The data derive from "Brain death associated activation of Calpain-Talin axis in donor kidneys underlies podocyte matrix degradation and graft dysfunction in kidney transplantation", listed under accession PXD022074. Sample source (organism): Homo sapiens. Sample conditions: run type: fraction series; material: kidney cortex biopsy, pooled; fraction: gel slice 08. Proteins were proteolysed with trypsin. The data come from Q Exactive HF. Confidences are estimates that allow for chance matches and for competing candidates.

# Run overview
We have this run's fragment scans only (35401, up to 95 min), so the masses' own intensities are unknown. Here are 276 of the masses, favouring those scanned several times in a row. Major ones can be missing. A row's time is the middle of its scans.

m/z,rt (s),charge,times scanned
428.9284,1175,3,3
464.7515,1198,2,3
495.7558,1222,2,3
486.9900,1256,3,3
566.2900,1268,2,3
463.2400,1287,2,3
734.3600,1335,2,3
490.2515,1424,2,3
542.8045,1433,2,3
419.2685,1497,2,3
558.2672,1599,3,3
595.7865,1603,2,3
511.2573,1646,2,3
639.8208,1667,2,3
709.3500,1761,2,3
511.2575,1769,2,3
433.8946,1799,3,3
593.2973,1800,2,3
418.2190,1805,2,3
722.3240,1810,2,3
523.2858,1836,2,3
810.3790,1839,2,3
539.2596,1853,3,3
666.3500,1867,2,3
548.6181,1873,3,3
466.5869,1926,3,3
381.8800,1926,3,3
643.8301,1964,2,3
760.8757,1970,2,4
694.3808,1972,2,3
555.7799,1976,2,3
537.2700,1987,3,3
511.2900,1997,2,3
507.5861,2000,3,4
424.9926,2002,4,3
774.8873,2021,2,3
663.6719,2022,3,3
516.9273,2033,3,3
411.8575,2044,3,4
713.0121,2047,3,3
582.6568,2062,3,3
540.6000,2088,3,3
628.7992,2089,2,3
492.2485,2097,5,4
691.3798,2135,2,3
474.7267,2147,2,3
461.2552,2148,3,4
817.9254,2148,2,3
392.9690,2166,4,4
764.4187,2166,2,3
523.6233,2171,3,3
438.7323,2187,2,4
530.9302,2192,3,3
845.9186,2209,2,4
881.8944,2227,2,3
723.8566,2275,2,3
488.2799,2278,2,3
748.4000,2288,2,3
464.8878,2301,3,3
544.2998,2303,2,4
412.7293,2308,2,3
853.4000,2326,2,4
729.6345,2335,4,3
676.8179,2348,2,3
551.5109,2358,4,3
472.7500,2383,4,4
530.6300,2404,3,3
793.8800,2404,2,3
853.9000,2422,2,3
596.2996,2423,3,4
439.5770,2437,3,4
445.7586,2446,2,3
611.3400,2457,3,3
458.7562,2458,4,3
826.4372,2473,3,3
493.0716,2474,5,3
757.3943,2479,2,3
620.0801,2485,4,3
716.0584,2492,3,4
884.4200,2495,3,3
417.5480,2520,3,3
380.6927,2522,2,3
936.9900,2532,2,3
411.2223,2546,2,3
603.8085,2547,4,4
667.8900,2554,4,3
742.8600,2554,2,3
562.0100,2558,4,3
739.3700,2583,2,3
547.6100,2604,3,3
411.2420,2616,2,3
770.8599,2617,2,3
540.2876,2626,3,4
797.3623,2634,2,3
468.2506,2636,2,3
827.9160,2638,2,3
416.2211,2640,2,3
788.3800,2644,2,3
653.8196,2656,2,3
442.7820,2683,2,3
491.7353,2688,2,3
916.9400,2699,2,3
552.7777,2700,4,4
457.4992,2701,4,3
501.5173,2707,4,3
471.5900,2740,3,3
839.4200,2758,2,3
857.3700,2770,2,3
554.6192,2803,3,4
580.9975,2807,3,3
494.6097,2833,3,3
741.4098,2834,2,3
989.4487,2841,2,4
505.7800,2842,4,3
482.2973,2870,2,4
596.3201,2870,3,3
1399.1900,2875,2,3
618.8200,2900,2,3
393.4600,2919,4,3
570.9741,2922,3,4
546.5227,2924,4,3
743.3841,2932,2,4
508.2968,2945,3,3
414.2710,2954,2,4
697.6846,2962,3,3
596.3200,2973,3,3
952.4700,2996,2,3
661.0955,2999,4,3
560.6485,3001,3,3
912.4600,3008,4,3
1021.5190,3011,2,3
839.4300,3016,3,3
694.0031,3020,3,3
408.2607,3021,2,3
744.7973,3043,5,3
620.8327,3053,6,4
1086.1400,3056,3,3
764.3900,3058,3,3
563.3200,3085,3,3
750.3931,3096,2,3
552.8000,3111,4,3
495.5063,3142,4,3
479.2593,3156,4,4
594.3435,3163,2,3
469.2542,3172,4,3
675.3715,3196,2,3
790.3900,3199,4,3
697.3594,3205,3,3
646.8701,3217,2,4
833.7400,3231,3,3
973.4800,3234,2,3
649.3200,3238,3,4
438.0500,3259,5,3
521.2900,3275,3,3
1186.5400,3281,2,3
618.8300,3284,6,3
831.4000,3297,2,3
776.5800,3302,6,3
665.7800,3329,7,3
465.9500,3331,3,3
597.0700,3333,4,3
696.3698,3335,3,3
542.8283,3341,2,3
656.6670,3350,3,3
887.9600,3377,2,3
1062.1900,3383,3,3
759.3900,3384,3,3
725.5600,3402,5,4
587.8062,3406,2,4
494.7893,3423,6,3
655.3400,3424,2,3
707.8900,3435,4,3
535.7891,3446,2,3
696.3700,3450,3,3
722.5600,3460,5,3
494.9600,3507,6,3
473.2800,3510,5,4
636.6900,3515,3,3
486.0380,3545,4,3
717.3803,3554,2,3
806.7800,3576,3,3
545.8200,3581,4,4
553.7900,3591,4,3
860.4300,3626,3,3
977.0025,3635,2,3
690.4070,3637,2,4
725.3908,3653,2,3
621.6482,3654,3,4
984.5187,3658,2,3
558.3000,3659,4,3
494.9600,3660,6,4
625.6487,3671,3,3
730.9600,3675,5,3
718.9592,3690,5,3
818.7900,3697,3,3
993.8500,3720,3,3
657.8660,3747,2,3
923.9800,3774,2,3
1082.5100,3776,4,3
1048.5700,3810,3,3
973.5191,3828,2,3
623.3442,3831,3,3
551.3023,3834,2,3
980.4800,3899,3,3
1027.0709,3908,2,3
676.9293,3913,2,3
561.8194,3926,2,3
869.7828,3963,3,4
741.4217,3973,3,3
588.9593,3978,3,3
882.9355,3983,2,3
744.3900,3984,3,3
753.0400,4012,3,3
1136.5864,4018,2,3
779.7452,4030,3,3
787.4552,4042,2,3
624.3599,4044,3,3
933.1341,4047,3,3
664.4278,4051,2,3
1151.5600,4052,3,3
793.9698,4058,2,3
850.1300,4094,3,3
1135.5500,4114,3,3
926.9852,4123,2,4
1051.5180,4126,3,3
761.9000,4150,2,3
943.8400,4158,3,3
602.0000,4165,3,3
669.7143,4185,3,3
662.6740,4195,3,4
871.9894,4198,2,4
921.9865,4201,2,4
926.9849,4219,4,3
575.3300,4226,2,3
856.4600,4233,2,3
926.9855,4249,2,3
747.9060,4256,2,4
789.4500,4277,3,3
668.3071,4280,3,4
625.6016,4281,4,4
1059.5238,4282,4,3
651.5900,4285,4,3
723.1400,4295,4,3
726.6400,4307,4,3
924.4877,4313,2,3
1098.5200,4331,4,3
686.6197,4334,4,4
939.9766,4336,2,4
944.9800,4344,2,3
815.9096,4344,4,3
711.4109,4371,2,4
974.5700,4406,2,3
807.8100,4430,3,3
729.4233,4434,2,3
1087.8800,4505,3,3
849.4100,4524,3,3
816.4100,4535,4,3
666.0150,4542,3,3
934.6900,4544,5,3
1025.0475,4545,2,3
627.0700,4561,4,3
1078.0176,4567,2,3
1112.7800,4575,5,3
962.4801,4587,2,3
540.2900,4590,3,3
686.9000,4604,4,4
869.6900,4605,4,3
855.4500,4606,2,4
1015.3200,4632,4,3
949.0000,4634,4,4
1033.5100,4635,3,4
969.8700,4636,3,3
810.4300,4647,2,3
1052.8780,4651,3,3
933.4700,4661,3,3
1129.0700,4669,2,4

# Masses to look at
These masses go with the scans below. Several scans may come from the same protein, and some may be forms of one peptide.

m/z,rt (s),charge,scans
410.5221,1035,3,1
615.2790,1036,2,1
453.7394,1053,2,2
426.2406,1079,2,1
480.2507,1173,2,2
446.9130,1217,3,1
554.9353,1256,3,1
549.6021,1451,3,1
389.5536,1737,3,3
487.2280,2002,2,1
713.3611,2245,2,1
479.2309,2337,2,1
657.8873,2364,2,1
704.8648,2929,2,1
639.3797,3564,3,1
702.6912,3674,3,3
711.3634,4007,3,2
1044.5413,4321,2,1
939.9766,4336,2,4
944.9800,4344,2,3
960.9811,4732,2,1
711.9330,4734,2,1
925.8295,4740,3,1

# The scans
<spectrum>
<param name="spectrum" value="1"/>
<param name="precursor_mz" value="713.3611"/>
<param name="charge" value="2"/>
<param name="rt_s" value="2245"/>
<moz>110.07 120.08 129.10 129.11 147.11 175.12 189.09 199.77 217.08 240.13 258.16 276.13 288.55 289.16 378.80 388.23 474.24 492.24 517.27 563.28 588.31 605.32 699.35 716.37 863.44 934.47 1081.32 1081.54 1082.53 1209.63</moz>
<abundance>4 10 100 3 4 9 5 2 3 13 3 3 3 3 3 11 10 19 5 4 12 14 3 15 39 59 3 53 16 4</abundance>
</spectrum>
First choice: SEKFAFQAEVNR
How sure: 99%
Protein: Endoplasmin (HSP90B1, P14625)
Labelled peaks: F immonium (120.08), R immonium (129.11), y1 (175.12), a2 (189.09), b2 (217.08), internal FQ (276.13), y2 (289.16), y3 (388.23), b4-H2O (474.24), b4 (492.24), y4 (517.27), b5 (563.28), y5 (588.31), y10^2 (605.32), y6-NH3 (699.35), y6 (716.37), y7 (863.44), y8 (934.47), y9 (1081.54), y10 (1209.63)

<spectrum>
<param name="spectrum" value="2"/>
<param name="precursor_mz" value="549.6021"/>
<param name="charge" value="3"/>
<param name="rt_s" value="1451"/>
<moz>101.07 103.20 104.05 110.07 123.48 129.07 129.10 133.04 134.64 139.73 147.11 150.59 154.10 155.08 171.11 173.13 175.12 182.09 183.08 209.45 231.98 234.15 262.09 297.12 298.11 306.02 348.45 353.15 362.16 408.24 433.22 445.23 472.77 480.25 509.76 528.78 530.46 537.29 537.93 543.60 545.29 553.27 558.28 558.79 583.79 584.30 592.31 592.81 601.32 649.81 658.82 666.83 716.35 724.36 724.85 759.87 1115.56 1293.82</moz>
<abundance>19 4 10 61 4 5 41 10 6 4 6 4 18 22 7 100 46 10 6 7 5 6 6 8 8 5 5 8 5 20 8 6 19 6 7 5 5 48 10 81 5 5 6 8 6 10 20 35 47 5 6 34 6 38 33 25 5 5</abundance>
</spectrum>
First choice: QADMQEEKNRIER
How sure: 99%
Protein: Puromycin-sensitive aminopeptidase (NPEPPS, P55786)
Labelled peaks: a1 (101.07), M immonium (104.05), y1 (175.12), b2-H2O (182.09), b2-NH3 (183.08), b3-H2O (297.12), b3-NH3 (298.11), y6^2 (408.24), y7^2 (472.77), y8^2 (537.29), precursor-H2O^3 (543.60), y9-H2O^2 (592.31), y9-NH3^2 (592.81), y9^2 (601.32), y10^2 (666.83), y11^2 (724.36), y12^2 (759.87)

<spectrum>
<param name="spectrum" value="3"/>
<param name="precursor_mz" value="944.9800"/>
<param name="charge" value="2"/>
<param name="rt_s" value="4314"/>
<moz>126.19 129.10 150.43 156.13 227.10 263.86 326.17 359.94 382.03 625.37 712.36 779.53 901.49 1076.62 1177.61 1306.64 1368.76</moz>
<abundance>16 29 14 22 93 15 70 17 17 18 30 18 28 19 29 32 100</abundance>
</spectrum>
First choice: [Delta:H(2)C(2)]-EAVEKEFEPLLNWMK
How sure: 40%
Protein: Endoplasmin (HSP90B1, P14625), if the peptide is right
Labelled peaks: y1-H2O (129.10), b2 (227.10), b3 (326.17), b6 (712.36), y7 (901.49), y9 (1177.61), y10 (1306.64)

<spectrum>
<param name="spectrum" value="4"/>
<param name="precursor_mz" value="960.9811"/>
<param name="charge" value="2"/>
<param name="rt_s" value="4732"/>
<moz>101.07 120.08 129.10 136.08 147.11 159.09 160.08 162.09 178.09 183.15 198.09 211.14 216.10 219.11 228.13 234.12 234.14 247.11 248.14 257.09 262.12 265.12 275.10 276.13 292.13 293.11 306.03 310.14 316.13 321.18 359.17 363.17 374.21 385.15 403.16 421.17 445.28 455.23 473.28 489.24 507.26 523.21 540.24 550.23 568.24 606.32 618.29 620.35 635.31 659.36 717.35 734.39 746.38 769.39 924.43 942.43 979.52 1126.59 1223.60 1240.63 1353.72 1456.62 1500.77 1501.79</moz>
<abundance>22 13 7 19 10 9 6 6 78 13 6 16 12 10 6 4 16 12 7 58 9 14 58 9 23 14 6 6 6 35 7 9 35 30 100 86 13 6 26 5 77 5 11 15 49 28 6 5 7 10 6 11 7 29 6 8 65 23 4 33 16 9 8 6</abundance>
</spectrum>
First choice: [Acetyl]-YSQFINFPIYVWSSK
How sure: 85%
Protein: Endoplasmin (HSP90B1, P14625)
Labelled peaks: Q immonium (101.07), F immonium (120.08), y1-H2O (129.10), Y immonium (136.08), y1 (147.11), W immonium (159.09), a1 (178.09), internal PI-CO (183.15), internal SQ-H2O (198.09), internal PI (211.14), internal SQ (216.10), internal IN (228.13), internal NF-CO (234.12), y2 (234.14), internal QF-CO (248.14), internal NF (262.12), a2 (265.12), b2-H2O (275.10), internal QF (276.13), b2 (293.11), y3 (321.18), internal NFP (359.17), internal SQF (363.17), internal PIY (374.21), b3-H2O (403.16), b3 (421.17), internal PIYV (473.28), y4-H2O (489.24), y4 (507.26), a4 (540.24), b4-H2O (550.23), b4 (568.24), y5 (606.32), internal PIYVW (659.36), internal PIYVWS (746.38), y6 (769.39), b7-H2O (924.43), b7 (942.43), y8 (979.52), y9 (1126.59), y10-NH3 (1223.60), y10 (1240.63), y11 (1353.72)

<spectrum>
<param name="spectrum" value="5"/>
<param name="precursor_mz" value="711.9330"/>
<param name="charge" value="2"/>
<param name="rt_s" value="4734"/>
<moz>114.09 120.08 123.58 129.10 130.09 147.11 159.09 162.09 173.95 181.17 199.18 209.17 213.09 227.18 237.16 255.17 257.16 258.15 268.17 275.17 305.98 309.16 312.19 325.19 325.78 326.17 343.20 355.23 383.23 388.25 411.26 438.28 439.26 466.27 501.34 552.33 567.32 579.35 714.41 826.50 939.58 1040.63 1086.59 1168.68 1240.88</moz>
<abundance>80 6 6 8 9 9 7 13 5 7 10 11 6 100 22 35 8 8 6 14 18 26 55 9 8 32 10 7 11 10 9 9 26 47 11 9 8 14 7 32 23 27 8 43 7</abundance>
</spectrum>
First choice: [Acetyl]-VLGATLLPDLIQK
How sure: 85%
Protein: Puromycin-sensitive aminopeptidase (NPEPPS, P55786)
Labelled peaks: a1 (114.09), y1-H2O (129.10), y1-NH3 (130.09), y1 (147.11), internal PD (213.09), a2 (227.18), b2-H2O (237.16), b2 (255.17), y2-H2O (257.16), y2-NH3 (258.15), y2 (275.17), b3 (312.19), internal LPD (326.17), internal LGAT (343.20), a4 (355.23), b4 (383.23), y3 (388.25), internal LLPD (439.26), b5-H2O (466.27), y4 (501.34), b6-H2O (579.35), y7 (826.50), y8 (939.58), y9 (1040.63), y11 (1168.68)

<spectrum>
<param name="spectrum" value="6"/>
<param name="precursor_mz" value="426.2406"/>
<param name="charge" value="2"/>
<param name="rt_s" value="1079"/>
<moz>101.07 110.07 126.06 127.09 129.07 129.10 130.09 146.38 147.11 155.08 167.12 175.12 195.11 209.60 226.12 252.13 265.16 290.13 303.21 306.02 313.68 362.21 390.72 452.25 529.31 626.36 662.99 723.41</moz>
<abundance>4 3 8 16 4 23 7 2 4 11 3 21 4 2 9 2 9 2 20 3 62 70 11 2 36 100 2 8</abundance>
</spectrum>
First choice: AGPPPEKR
How sure: 99%
Protein: Heterogeneous nuclear ribonucleoprotein U-like protein 1 (HNRNPUL1, Q9BUJ2)
Labelled peaks: a2 (101.07), internal GP-CO (127.09), b2 (129.07), internal GP (155.08), internal PP-CO (167.12), y1 (175.12), internal PP (195.11), b3 (226.12), internal GPP (252.13), y4^2 (265.16), y2 (303.21), y5^2 (313.68), y6^2 (362.21), y7^2 (390.72), internal PPEK (452.25), y4 (529.31), y5 (626.36), y6 (723.41)

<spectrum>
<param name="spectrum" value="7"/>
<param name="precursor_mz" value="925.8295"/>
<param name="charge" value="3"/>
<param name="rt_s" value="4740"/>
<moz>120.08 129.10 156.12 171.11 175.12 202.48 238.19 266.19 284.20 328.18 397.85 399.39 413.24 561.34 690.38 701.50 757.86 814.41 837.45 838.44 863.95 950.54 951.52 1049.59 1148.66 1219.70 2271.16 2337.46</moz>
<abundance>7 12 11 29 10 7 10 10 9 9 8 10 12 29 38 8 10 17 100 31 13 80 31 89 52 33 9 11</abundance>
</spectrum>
First choice: [Acetyl]-IKEDEDDKTVLDLAVVLFETATLR
How sure: 40%
Protein: Endoplasmin (HSP90B1, P14625), if the peptide is right
Labelled peaks: F immonium (120.08), internal AV (171.11), y1 (175.12), b2-H2O (266.19), b2 (284.20), internal VLD (328.18), b3 (413.24), y5 (561.34), y6 (690.38), b14^2 (814.41), y7 (837.45), b15^2 (863.95), y8 (950.54), y9 (1049.59), y10 (1148.66), y11 (1219.70)

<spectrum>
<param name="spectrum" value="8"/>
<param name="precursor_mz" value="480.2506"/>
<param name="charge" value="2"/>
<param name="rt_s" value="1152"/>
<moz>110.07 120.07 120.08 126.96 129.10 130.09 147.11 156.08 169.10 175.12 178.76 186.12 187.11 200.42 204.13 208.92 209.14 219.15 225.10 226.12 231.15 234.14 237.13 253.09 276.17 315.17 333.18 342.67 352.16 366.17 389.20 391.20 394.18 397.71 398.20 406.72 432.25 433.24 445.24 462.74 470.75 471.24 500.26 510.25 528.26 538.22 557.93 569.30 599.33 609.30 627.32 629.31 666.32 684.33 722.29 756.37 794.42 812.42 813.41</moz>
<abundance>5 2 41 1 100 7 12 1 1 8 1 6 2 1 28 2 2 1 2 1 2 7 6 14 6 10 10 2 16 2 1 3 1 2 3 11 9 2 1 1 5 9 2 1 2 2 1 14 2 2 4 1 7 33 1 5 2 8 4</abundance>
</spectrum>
First choice: FKDHVEGK
How sure: 99%
Protein: Puromycin-sensitive aminopeptidase (NPEPPS, P55786)
Labelled peaks: H immonium (110.07), F immonium (120.08), y1-H2O (129.10), y1-NH3 (130.09), y1 (147.11), y2-H2O (186.12), y2-NH3 (187.11), y2 (204.13), internal HV-CO (209.14), internal DH-CO (225.10), internal HV (237.13), internal DH (253.09), b2 (276.17), y3-H2O (315.17), y3 (333.18), y6^2 (342.67), internal DHV (352.16), internal HVE (366.17), b3 (391.20), y7-H2O^2 (397.71), y7-NH3^2 (398.20), y7^2 (406.72), y4 (432.25), precursor-H2O^2 (471.24), a4 (500.26), b4-H2O (510.25), b4 (528.26), y5 (569.30), a5 (599.33), b5 (627.32), y6-H2O (666.32), y6 (684.33), b6 (756.37), y7-H2O (794.42), y7 (812.42)

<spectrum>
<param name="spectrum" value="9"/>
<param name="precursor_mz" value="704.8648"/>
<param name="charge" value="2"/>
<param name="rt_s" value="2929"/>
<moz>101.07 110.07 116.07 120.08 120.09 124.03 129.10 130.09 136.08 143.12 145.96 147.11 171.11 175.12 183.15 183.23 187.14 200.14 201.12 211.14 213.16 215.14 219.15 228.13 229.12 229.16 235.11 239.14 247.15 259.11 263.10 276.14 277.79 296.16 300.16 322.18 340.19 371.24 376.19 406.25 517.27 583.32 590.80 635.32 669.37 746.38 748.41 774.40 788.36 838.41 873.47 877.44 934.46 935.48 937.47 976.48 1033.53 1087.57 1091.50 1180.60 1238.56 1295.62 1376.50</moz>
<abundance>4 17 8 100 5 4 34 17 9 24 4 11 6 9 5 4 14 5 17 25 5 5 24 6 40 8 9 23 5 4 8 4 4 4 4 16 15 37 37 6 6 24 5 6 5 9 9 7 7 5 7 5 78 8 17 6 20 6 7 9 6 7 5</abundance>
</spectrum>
First choice: IDFVGELNDKMK
How sure: 90%
Protein: Puromycin-sensitive aminopeptidase (NPEPPS, P55786) (or a close relative)
Labelled peaks: F immonium (120.08), y1-H2O (129.10), y1-NH3 (130.09), y1 (147.11), internal LN-CO (200.14), a2 (201.12), internal FV-CO (219.15), internal LN (228.13), b2 (229.12), internal DF-CO (235.11), internal FV (247.15), internal DF (263.10), b3 (376.19), y3 (406.25), y9^2 (517.27), y10^2 (590.80), y5 (635.32), b7 (774.40), y7 (877.44), y8 (934.46), y9 (1033.53), y10 (1180.60), y11 (1295.62)
Probably mixed in: AVFDETYPDPVR (2+, m/z 704.84): b2 (171.11), y1 (175.12), y3 (371.24), y5 (583.32), y6 (746.38), y10 (1238.56)

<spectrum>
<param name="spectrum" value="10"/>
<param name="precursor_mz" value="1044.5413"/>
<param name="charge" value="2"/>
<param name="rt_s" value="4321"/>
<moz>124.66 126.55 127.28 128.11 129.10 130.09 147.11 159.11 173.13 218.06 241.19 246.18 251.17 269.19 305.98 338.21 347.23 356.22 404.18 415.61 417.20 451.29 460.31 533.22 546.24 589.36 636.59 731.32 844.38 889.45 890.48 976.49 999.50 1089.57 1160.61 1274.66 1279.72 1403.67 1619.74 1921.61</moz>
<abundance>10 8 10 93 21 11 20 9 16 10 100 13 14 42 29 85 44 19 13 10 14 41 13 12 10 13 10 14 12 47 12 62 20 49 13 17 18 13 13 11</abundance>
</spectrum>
First choice: [Acetyl]-LISLTDENALSGNEELTVK
How sure: 85%
Protein: Endoplasmin (HSP90B1, P14625)
Labelled peaks: a1 (128.11), y1-H2O (129.10), y1-NH3 (130.09), y1 (147.11), a2 (241.19), y2 (246.18), b2-H2O (251.17), b2 (269.19), b3-H2O (338.21), y3 (347.23), b3 (356.22), internal SLTD (417.20), b4-H2O (451.29), y4 (460.31), y5 (589.36), y8 (889.45), y9 (976.49), b9 (999.50), y10 (1089.57), y11 (1160.61), y12 (1274.66)

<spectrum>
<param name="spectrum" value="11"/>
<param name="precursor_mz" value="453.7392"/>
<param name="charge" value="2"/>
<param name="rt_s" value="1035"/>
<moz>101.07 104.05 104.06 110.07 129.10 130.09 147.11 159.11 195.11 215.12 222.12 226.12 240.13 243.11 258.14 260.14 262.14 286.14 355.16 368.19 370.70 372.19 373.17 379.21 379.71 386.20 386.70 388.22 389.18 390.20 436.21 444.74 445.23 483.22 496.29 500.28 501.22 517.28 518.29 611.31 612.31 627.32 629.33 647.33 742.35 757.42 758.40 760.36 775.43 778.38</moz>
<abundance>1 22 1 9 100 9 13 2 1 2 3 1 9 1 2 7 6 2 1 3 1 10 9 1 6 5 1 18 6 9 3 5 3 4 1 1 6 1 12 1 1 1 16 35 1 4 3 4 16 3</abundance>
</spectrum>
First choice: MKEKQDK
How sure: 99%
Protein: Endoplasmin (HSP90B1, P14625) (or a close relative)
Labelled peaks: Q immonium (101.07), M immonium (104.05), y1-H2O (129.10), y1-NH3 (130.09), y1 (147.11), internal KE-H2O (240.13), b2-NH3 (243.11), internal KE (258.14), b2 (260.14), y2 (262.14), internal EKQ-H2O (368.19), y3-H2O (372.19), y3-NH3 (373.17), y6-H2O^2 (379.21), y6-NH3^2 (379.71), internal EKQ (386.20), y6^2 (388.22), b3 (389.18), y3 (390.20), precursor-H2O^2 (444.74), y4-H2O (500.28), b4 (517.28), y4 (518.29), b5-H2O (627.32), y5-H2O (629.33), y5 (647.33), b6-H2O (742.35), y6-H2O (757.42), y6-NH3 (758.40), b6 (760.36), y6 (775.43)

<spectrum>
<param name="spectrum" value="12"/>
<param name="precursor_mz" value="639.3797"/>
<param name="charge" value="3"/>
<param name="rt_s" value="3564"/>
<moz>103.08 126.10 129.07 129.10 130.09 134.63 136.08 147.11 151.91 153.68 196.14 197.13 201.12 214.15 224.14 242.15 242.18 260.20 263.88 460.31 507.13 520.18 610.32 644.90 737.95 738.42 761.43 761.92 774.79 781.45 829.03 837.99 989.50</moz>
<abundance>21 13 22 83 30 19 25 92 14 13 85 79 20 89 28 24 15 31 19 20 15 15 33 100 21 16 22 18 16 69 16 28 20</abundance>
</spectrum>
First choice: QILSADLRSPVYLTVLK
How sure: 90%
Protein: Puromycin-sensitive aminopeptidase (NPEPPS, P55786)
Labelled peaks: y1-H2O (129.10), y1-NH3 (130.09), Y immonium (136.08), y1 (147.11), internal PV (197.13), internal LS (201.12), a2 (214.15), b2-H2O (224.14), b2 (242.15), y2 (260.20), y4 (460.31), b6-H2O (610.32), y11^2 (644.90), y14^2 (781.45), y15^2 (837.99)

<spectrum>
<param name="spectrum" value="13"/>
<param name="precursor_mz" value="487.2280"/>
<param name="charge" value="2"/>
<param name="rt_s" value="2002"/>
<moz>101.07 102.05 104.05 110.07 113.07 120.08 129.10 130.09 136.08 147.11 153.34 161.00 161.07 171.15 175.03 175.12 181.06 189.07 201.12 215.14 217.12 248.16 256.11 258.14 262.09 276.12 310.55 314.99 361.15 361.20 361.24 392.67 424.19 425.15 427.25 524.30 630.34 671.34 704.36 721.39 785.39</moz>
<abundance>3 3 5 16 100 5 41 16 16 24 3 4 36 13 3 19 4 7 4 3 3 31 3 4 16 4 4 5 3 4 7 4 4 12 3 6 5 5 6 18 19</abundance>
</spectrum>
First choice: GMNM[Oxidation]YLTK
How sure: 99%
Protein: Puromycin-sensitive aminopeptidase (NPEPPS, P55786) (or a close relative)
Labelled peaks: M immonium (104.05), y1-H2O (129.10), y1-NH3 (130.09), Y immonium (136.08), y1 (147.11), a2 (161.07), b2 (189.07), y2 (248.16), y3 (361.24), internal M[Oxidation]YL (424.19), internal NM[Oxidation]Y (425.15), y4 (524.30), y5 (671.34), y6-CH4SO (721.39), y6 (785.39)

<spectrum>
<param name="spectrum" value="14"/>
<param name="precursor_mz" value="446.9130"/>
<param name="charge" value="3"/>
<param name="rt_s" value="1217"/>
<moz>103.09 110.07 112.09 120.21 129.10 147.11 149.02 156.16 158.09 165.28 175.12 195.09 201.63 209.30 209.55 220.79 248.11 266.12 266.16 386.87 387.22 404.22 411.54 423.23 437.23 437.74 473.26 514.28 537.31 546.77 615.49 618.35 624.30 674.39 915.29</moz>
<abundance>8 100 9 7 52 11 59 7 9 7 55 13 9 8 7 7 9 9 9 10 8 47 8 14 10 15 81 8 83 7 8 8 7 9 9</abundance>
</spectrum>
First choice: AGHKATLEEARR
How sure: 99%
Protein: Puromycin-sensitive aminopeptidase (NPEPPS, P55786)
Labelled peaks: H immonium (110.07), R-NH3 immonium (112.09), y1-NH3 (158.09), y1 (175.12), internal GH (195.09), y3^2 (201.63), b3-H2O (248.11), b3 (266.12), internal HK (266.16), y6^2 (387.22), y10^3 (404.22), y11^3 (423.23), y7^2 (437.74), y8^2 (473.26), y4-NH3 (514.28), y9^2 (537.31)

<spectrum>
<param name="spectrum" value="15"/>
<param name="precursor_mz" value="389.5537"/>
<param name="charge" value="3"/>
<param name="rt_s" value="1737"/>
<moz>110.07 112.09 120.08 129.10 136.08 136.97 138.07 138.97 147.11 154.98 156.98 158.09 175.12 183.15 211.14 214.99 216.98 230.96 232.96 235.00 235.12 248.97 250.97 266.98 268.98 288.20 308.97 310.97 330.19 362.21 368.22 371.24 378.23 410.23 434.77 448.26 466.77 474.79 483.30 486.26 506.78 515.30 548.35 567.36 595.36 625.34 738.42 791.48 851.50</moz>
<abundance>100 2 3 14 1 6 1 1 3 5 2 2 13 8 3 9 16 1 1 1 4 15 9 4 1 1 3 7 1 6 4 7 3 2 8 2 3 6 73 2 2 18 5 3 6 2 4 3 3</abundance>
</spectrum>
First choice: HPLIRDM[Oxidation]LR
How sure: 99%
Protein: Endoplasmin (HSP90B1, P14625) (or a close relative)
Labelled peaks: H immonium (110.07), R-NH3 immonium (112.09), y1-NH3 (158.09), y1 (175.12), b2 (235.12), y2 (288.20), b3-H2O (330.19), precursor-CH4SO^3 (368.22), y3-CH4SO (371.24), y6-CH4SO^2 (378.23), y6^2 (410.23), y7-CH4SO^2 (434.77), y7^2 (466.77), y8-CH4SO^2 (483.30), y4-CH4SO (486.26), y8-NH3^2 (506.78), y8^2 (515.30), internal PLIRD (595.36)

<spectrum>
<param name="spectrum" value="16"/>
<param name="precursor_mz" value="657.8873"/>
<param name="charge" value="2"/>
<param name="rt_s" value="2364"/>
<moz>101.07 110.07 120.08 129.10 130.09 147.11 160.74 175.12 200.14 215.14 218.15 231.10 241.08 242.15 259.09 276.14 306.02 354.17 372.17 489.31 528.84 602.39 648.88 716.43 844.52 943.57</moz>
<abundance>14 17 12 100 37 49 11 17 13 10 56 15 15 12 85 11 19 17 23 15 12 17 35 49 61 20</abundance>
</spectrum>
First choice: EELVKNLGTIAK
How sure: 99%
Protein: Endoplasmin (HSP90B1, P14625)
Labelled peaks: y1-H2O (129.10), y1-NH3 (130.09), y1 (147.11), y2-H2O (200.14), internal TI (215.14), y2 (218.15), a2 (231.10), b2-H2O (241.08), b2 (259.09), b3-H2O (354.17), b3 (372.17), y5 (489.31), y10^2 (528.84), y6 (602.39), precursor-H2O^2 (648.88), y7 (716.43), y8 (844.52)

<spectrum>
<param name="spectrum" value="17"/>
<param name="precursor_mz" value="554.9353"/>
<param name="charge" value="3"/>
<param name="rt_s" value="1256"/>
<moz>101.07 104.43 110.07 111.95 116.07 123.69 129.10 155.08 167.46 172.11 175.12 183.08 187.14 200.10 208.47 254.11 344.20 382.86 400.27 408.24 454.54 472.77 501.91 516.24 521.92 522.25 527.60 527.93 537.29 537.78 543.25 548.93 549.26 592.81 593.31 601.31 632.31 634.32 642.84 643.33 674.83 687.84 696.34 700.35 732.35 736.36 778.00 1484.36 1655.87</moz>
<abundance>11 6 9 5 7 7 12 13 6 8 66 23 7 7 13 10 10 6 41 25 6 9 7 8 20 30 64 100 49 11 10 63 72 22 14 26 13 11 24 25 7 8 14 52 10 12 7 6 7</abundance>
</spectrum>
Against scan 2, the neutral mass is about 16.00 Da heavier. Shared peaks include scan 2's y1, y6^2, y7^2, y8^2 and y9^2. Moved by the same mass, divided by the ion's charge: scan 2's y10^2 to 674.83, y11^2 to 732.35.
First choice: QADM[Oxidation]QEEKNRIER
How sure: 99%
Protein: Puromycin-sensitive aminopeptidase (NPEPPS, P55786)
Labelled peaks: a1 (101.07), a2 (172.11), y1 (175.12), b2-NH3 (183.08), b2 (200.10), y5^2 (344.20), y6^2 (408.24), y7^2 (472.77), y8^2 (537.29), precursor-H2O^3 (548.93), precursor-NH3^3 (549.26), y9-NH3^2 (592.81), y9^2 (601.31), y10-CH4SO^2 (642.84), y10-CH4SO^2 M+1 (643.33), y10^2 (674.83), y11-CH4SO^2 (700.35), y11^2 (732.35)

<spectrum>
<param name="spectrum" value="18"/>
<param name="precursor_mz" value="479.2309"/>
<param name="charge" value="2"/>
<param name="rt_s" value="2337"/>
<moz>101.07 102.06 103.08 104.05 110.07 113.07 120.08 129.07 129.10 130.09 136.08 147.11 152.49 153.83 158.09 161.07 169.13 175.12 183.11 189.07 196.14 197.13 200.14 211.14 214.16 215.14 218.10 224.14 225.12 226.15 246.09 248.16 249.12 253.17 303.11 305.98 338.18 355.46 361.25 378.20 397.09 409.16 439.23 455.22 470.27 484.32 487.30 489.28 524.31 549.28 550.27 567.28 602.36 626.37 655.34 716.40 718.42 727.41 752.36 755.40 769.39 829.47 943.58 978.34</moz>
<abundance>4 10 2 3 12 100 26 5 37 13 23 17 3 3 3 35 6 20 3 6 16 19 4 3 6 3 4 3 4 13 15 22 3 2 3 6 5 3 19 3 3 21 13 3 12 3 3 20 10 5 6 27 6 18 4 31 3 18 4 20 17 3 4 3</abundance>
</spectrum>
Compared with scan 13, the neutral mass is about 15.99 Da lighter. The peaks in common include that scan's b2, y1, y2, y3 and y4. Moved by the same mass: that scan's y5 to 655.34, y6 to 769.39.
First choice: GMNMYLTK
How sure: 99%
Protein: Puromycin-sensitive aminopeptidase (NPEPPS, P55786) (or a close relative)
Labelled peaks: M immonium (104.05), y1-H2O (129.10), y1-NH3 (130.09), Y immonium (136.08), y1 (147.11), a2 (161.07), b2 (189.07), y2 (248.16), b3 (303.11), y3 (361.25), internal YLT (378.20), internal NMY (409.16), y4 (524.31), y5 (655.34), y6-NH3 (752.36), y6 (769.39)

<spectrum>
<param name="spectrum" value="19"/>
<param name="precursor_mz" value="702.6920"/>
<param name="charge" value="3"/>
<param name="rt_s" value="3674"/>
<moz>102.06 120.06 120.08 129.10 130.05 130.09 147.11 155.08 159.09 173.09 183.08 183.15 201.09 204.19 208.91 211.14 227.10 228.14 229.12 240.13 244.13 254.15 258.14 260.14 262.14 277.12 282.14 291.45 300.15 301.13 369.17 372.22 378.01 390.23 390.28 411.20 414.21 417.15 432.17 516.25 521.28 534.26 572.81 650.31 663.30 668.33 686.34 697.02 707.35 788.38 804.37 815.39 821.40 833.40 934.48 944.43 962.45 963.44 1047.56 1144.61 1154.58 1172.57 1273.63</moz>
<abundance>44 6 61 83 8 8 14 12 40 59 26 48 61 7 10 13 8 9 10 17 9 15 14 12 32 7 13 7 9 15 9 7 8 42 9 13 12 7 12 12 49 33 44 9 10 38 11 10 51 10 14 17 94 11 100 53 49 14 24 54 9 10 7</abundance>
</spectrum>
First choice: EAVEKEFEPLLNWMKDK
How sure: 99%
Protein: Endoplasmin (HSP90B1, P14625)
Labelled peaks: a1 (102.06), F immonium (120.08), y1-H2O (129.10), y1-NH3 (130.09), y1 (147.11), W immonium (159.09), a2 (173.09), b2-H2O (183.08), internal PL-CO (183.15), b2 (201.09), internal PL (211.14), internal EP (227.10), internal LN (228.14), internal VE (229.12), internal EK-H2O (240.13), y2-H2O (244.13), internal EK (258.14), internal MK (260.14), y2 (262.14), internal EF (277.12), b3-H2O (282.14), b3 (300.15), internal NW (301.13), y3-H2O (372.22), y3 (390.23), y6^2 (411.20), internal LNW (414.21), internal NWM (432.17), y4 (521.28), internal EKEF (534.26), y9^2 (572.81), b6-H2O (668.33), b6 (686.34), precursor-NH3^3 (697.02), y5 (707.35), y6-NH3 (804.37), b7-H2O (815.39), y6 (821.40), b7 (833.40), y7 (934.48), b8-H2O (944.43), b8 (962.45), y8 (1047.56), y9 (1144.61), b10-H2O (1154.58), b10 (1172.57)

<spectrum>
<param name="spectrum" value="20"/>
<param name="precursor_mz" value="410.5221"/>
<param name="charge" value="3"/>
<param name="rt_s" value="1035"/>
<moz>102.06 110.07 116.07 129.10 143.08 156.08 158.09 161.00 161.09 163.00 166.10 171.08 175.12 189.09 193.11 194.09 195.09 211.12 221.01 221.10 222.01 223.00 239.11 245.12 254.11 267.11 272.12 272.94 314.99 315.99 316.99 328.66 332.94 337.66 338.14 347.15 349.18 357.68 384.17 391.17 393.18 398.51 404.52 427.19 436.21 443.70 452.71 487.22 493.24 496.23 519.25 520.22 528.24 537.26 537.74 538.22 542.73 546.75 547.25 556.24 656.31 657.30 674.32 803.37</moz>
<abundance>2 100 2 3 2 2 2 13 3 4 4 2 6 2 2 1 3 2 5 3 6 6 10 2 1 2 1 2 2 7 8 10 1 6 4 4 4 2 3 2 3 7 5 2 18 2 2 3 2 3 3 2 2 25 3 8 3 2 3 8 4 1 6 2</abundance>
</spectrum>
First choice: HTSTEHTSSSR
How sure: 99%
Protein: Complement component C7 (C7, P10643)
Labelled peaks: E immonium (102.06), H immonium (110.07), y1-NH3 (158.09), internal TS-CO (161.09), internal TS-H2O (171.08), y1 (175.12), internal TS (189.09), a2 (211.12), b2-H2O (221.10), b2 (239.11), y2-NH3 (245.12), internal EH (267.11), y6-H2O^2 (328.66), y6^2 (337.66), b6-H2O^2 (338.14), b6^2 (347.15), y3 (349.18), y7-H2O^2 (393.18), precursor-H2O^3 (404.52), b4 (427.19), y4 (436.21), y8-H2O^2 (443.70), y8^2 (452.71), y9-H2O^2 (487.22), y9^2 (496.23), y5-H2O (519.25), a5 (528.24), y5 (537.26), y10-H2O^2 (537.74), b5-H2O (538.22), y10^2 (546.75), b5 (556.24), y6-H2O (656.31), y6 (674.32), y7 (803.37)

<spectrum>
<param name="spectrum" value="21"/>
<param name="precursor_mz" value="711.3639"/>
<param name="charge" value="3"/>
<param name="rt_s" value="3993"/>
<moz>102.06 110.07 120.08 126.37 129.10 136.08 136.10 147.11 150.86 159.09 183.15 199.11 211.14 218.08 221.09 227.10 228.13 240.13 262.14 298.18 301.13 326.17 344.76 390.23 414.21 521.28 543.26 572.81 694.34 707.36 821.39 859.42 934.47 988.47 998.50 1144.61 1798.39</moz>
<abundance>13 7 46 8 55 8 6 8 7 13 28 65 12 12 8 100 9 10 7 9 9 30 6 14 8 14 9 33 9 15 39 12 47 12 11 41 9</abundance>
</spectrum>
Against scan 19, the neutral mass is about 26.02 Da heavier. The peaks in common include scan 19's y2, y3, y4, y5, y6, y7, y9 and y9^2. Moved by the same mass: scan 19's b2 to 227.10, b3 to 326.17, b7 to 859.42, b8 to 988.47.
First choice: [Delta:H(2)C(2)]-EAVEKEFEPLLNWMKDK
How sure: 85%
Protein: Endoplasmin (HSP90B1, P14625)
Labelled peaks: E immonium (102.06), F immonium (120.08), y1-H2O (129.10), y1 (147.11), W immonium (159.09), internal PL-CO (183.15), a2 (199.11), internal PL (211.14), b2 (227.10), internal LN (228.13), y2 (262.14), a3 (298.18), internal NW (301.13), b3 (326.17), y3 (390.23), internal LNW (414.21), y4 (521.28), b9^2 (543.26), y9^2 (572.81), b6-H2O (694.34), y5 (707.36), y6 (821.39), b7 (859.42), y7 (934.47), b8 (988.47), y9 (1144.61)

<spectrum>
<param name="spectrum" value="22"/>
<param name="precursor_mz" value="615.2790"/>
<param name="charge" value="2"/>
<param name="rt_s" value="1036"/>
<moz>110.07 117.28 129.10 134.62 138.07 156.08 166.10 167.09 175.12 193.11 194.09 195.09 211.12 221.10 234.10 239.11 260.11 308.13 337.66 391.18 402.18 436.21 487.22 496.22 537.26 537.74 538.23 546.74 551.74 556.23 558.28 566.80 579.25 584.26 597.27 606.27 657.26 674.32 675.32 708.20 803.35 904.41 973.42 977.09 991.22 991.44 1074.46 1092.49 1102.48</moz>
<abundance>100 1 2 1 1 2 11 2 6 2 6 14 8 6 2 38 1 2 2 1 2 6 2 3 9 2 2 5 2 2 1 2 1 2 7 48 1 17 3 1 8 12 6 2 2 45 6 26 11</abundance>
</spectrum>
Same neutral mass as scan 20, at another charge and at about the same time. The peaks in common include that scan's y1, y4, y5, y6, y6^2, y7, y9^2 and y10^2.
First choice: HTSTEHTSSSR
How sure: 99%
Protein: Complement component C7 (C7, P10643)
Labelled peaks: H immonium (110.07), y1 (175.12), a2 (211.12), b2-H2O (221.10), b2 (239.11), b3-H2O (308.13), y6^2 (337.66), y7^2 (402.18), y4 (436.21), y9-H2O^2 (487.22), y9^2 (496.22), y5 (537.26), y10-H2O^2 (537.74), b5-H2O (538.23), y10^2 (546.74), b5 (556.23), precursor-H2O^2 (606.27), y6 (674.32), y7 (803.35), y8 (904.41), y9-H2O (973.42), y9 (991.44), y10 (1092.49)

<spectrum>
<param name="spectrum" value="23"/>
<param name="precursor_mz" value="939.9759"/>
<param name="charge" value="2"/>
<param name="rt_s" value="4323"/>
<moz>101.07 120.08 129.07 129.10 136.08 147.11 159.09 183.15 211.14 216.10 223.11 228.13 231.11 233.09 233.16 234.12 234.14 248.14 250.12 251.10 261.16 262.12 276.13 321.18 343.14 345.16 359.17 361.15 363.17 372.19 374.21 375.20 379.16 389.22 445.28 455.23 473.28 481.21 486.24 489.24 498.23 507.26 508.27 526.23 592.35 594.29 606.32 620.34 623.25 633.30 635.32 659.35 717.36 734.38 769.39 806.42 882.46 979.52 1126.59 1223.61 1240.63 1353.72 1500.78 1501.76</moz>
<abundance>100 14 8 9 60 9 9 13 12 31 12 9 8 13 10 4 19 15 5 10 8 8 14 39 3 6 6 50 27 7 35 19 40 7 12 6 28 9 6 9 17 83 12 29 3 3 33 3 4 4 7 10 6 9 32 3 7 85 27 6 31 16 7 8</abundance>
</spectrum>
Relative to scan 4, this peptide measures about 42.01 Da lighter. Shared peaks include scan 4's y3, y4, y5, y6, y8, y9, y10 and y11. Moved by the same mass: that scan's b2 to 251.10, b3 to 379.16, b4 to 526.23.
First choice: YSQFINFPIYVWSSK
How sure: 99%
Protein: Endoplasmin (HSP90B1, P14625)
Labelled peaks: Q immonium (101.07), F immonium (120.08), y1-H2O (129.10), Y immonium (136.08), y1 (147.11), W immonium (159.09), internal PI-CO (183.15), internal PI (211.14), internal SQ (216.10), a2 (223.11), internal IN (228.13), b2-H2O (233.09), internal FI-CO (233.16), internal NF-CO (234.12), y2 (234.14), internal QF-CO (248.14), b2 (251.10), internal FI (261.16), internal NF (262.12), internal QF (276.13), y3 (321.18), internal SQF-H2O (345.16), internal NFP (359.17), b3-H2O (361.15), internal SQF (363.17), internal PIY (374.21), internal FIN (375.20), b3 (379.16), internal QFI (389.22), internal PIYV (473.28), y4-H2O (489.24), a4 (498.23), y4 (507.26), b4 (526.23), y5 (606.32), internal PIYVW (659.35), y6 (769.39), y13-NH3^2 (806.42), y8 (979.52), y9 (1126.59), y10-NH3 (1223.61), y10 (1240.63), y11 (1353.72), y12 (1500.78)

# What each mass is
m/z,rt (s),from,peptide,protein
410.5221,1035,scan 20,HTSTEHTSSSR,C7
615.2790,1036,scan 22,HTSTEHTSSSR,C7
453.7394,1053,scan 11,MKEKQDK,HSP90B1 (or a close relative)
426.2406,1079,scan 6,AGPPPEKR,HNRNPUL1
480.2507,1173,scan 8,FKDHVEGK,NPEPPS
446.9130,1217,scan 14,AGHKATLEEARR,NPEPPS
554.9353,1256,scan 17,QADM[Oxidation]QEEKNRIER,NPEPPS
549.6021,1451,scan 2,QADMQEEKNRIER,NPEPPS
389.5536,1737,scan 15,HPLIRDM[Oxidation]LR,HSP90B1 (or a close relative)
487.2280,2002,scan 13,GMNM[Oxidation]YLTK,NPEPPS (or a close relative)
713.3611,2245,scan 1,SEKFAFQAEVNR,HSP90B1
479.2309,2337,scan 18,GMNMYLTK,NPEPPS (or a close relative)
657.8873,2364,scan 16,EELVKNLGTIAK,HSP90B1
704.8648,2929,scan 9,IDFVGELNDKMK,NPEPPS (or a close relative)
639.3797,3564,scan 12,QILSADLRSPVYLTVLK,NPEPPS
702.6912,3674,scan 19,EAVEKEFEPLLNWMKDK,HSP90B1
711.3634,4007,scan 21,[Delta:H(2)C(2)]-EAVEKEFEPLLNWMKDK,HSP90B1
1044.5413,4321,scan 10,[Acetyl]-LISLTDENALSGNEELTVK,HSP90B1
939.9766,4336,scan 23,YSQFINFPIYVWSSK,HSP90B1
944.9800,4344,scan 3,[Delta:H(2)C(2)]-EAVEKEFEPLLNWMK (only a guess),"HSP90B1, if the peptide is right"
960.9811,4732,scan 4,[Acetyl]-YSQFINFPIYVWSSK,HSP90B1
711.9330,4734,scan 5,[Acetyl]-VLGATLLPDLIQK,NPEPPS
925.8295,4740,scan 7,[Acetyl]-IKEDEDDKTVLDLAVVLFETATLR (only a guess),"HSP90B1, if the peptide is right"

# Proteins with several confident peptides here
- Scans 1, 4, 10, 11, 15, 16, 19, 21 and 23: 7 peptides of Endoplasmin (HSP90B1, P14625). These scans cover residues 73-84, 117-135, 157-168, 271-285, 531-537, 609-625 and 691-699 of its 803 residues. 2 of the peptides could also come from a close relative. Scans 3 and 7 may belong here too.
- Scans 2, 5, 8, 9, 12, 13, 14, 17 and 18: 7 peptides of Puromycin-sensitive aminopeptidase (NPEPPS, P55786). These scans cover residues 146-157, 460-467, 716-727, 729-753 and 769-794 of its 919 residues. 2 of the peptides could also come from a close relative.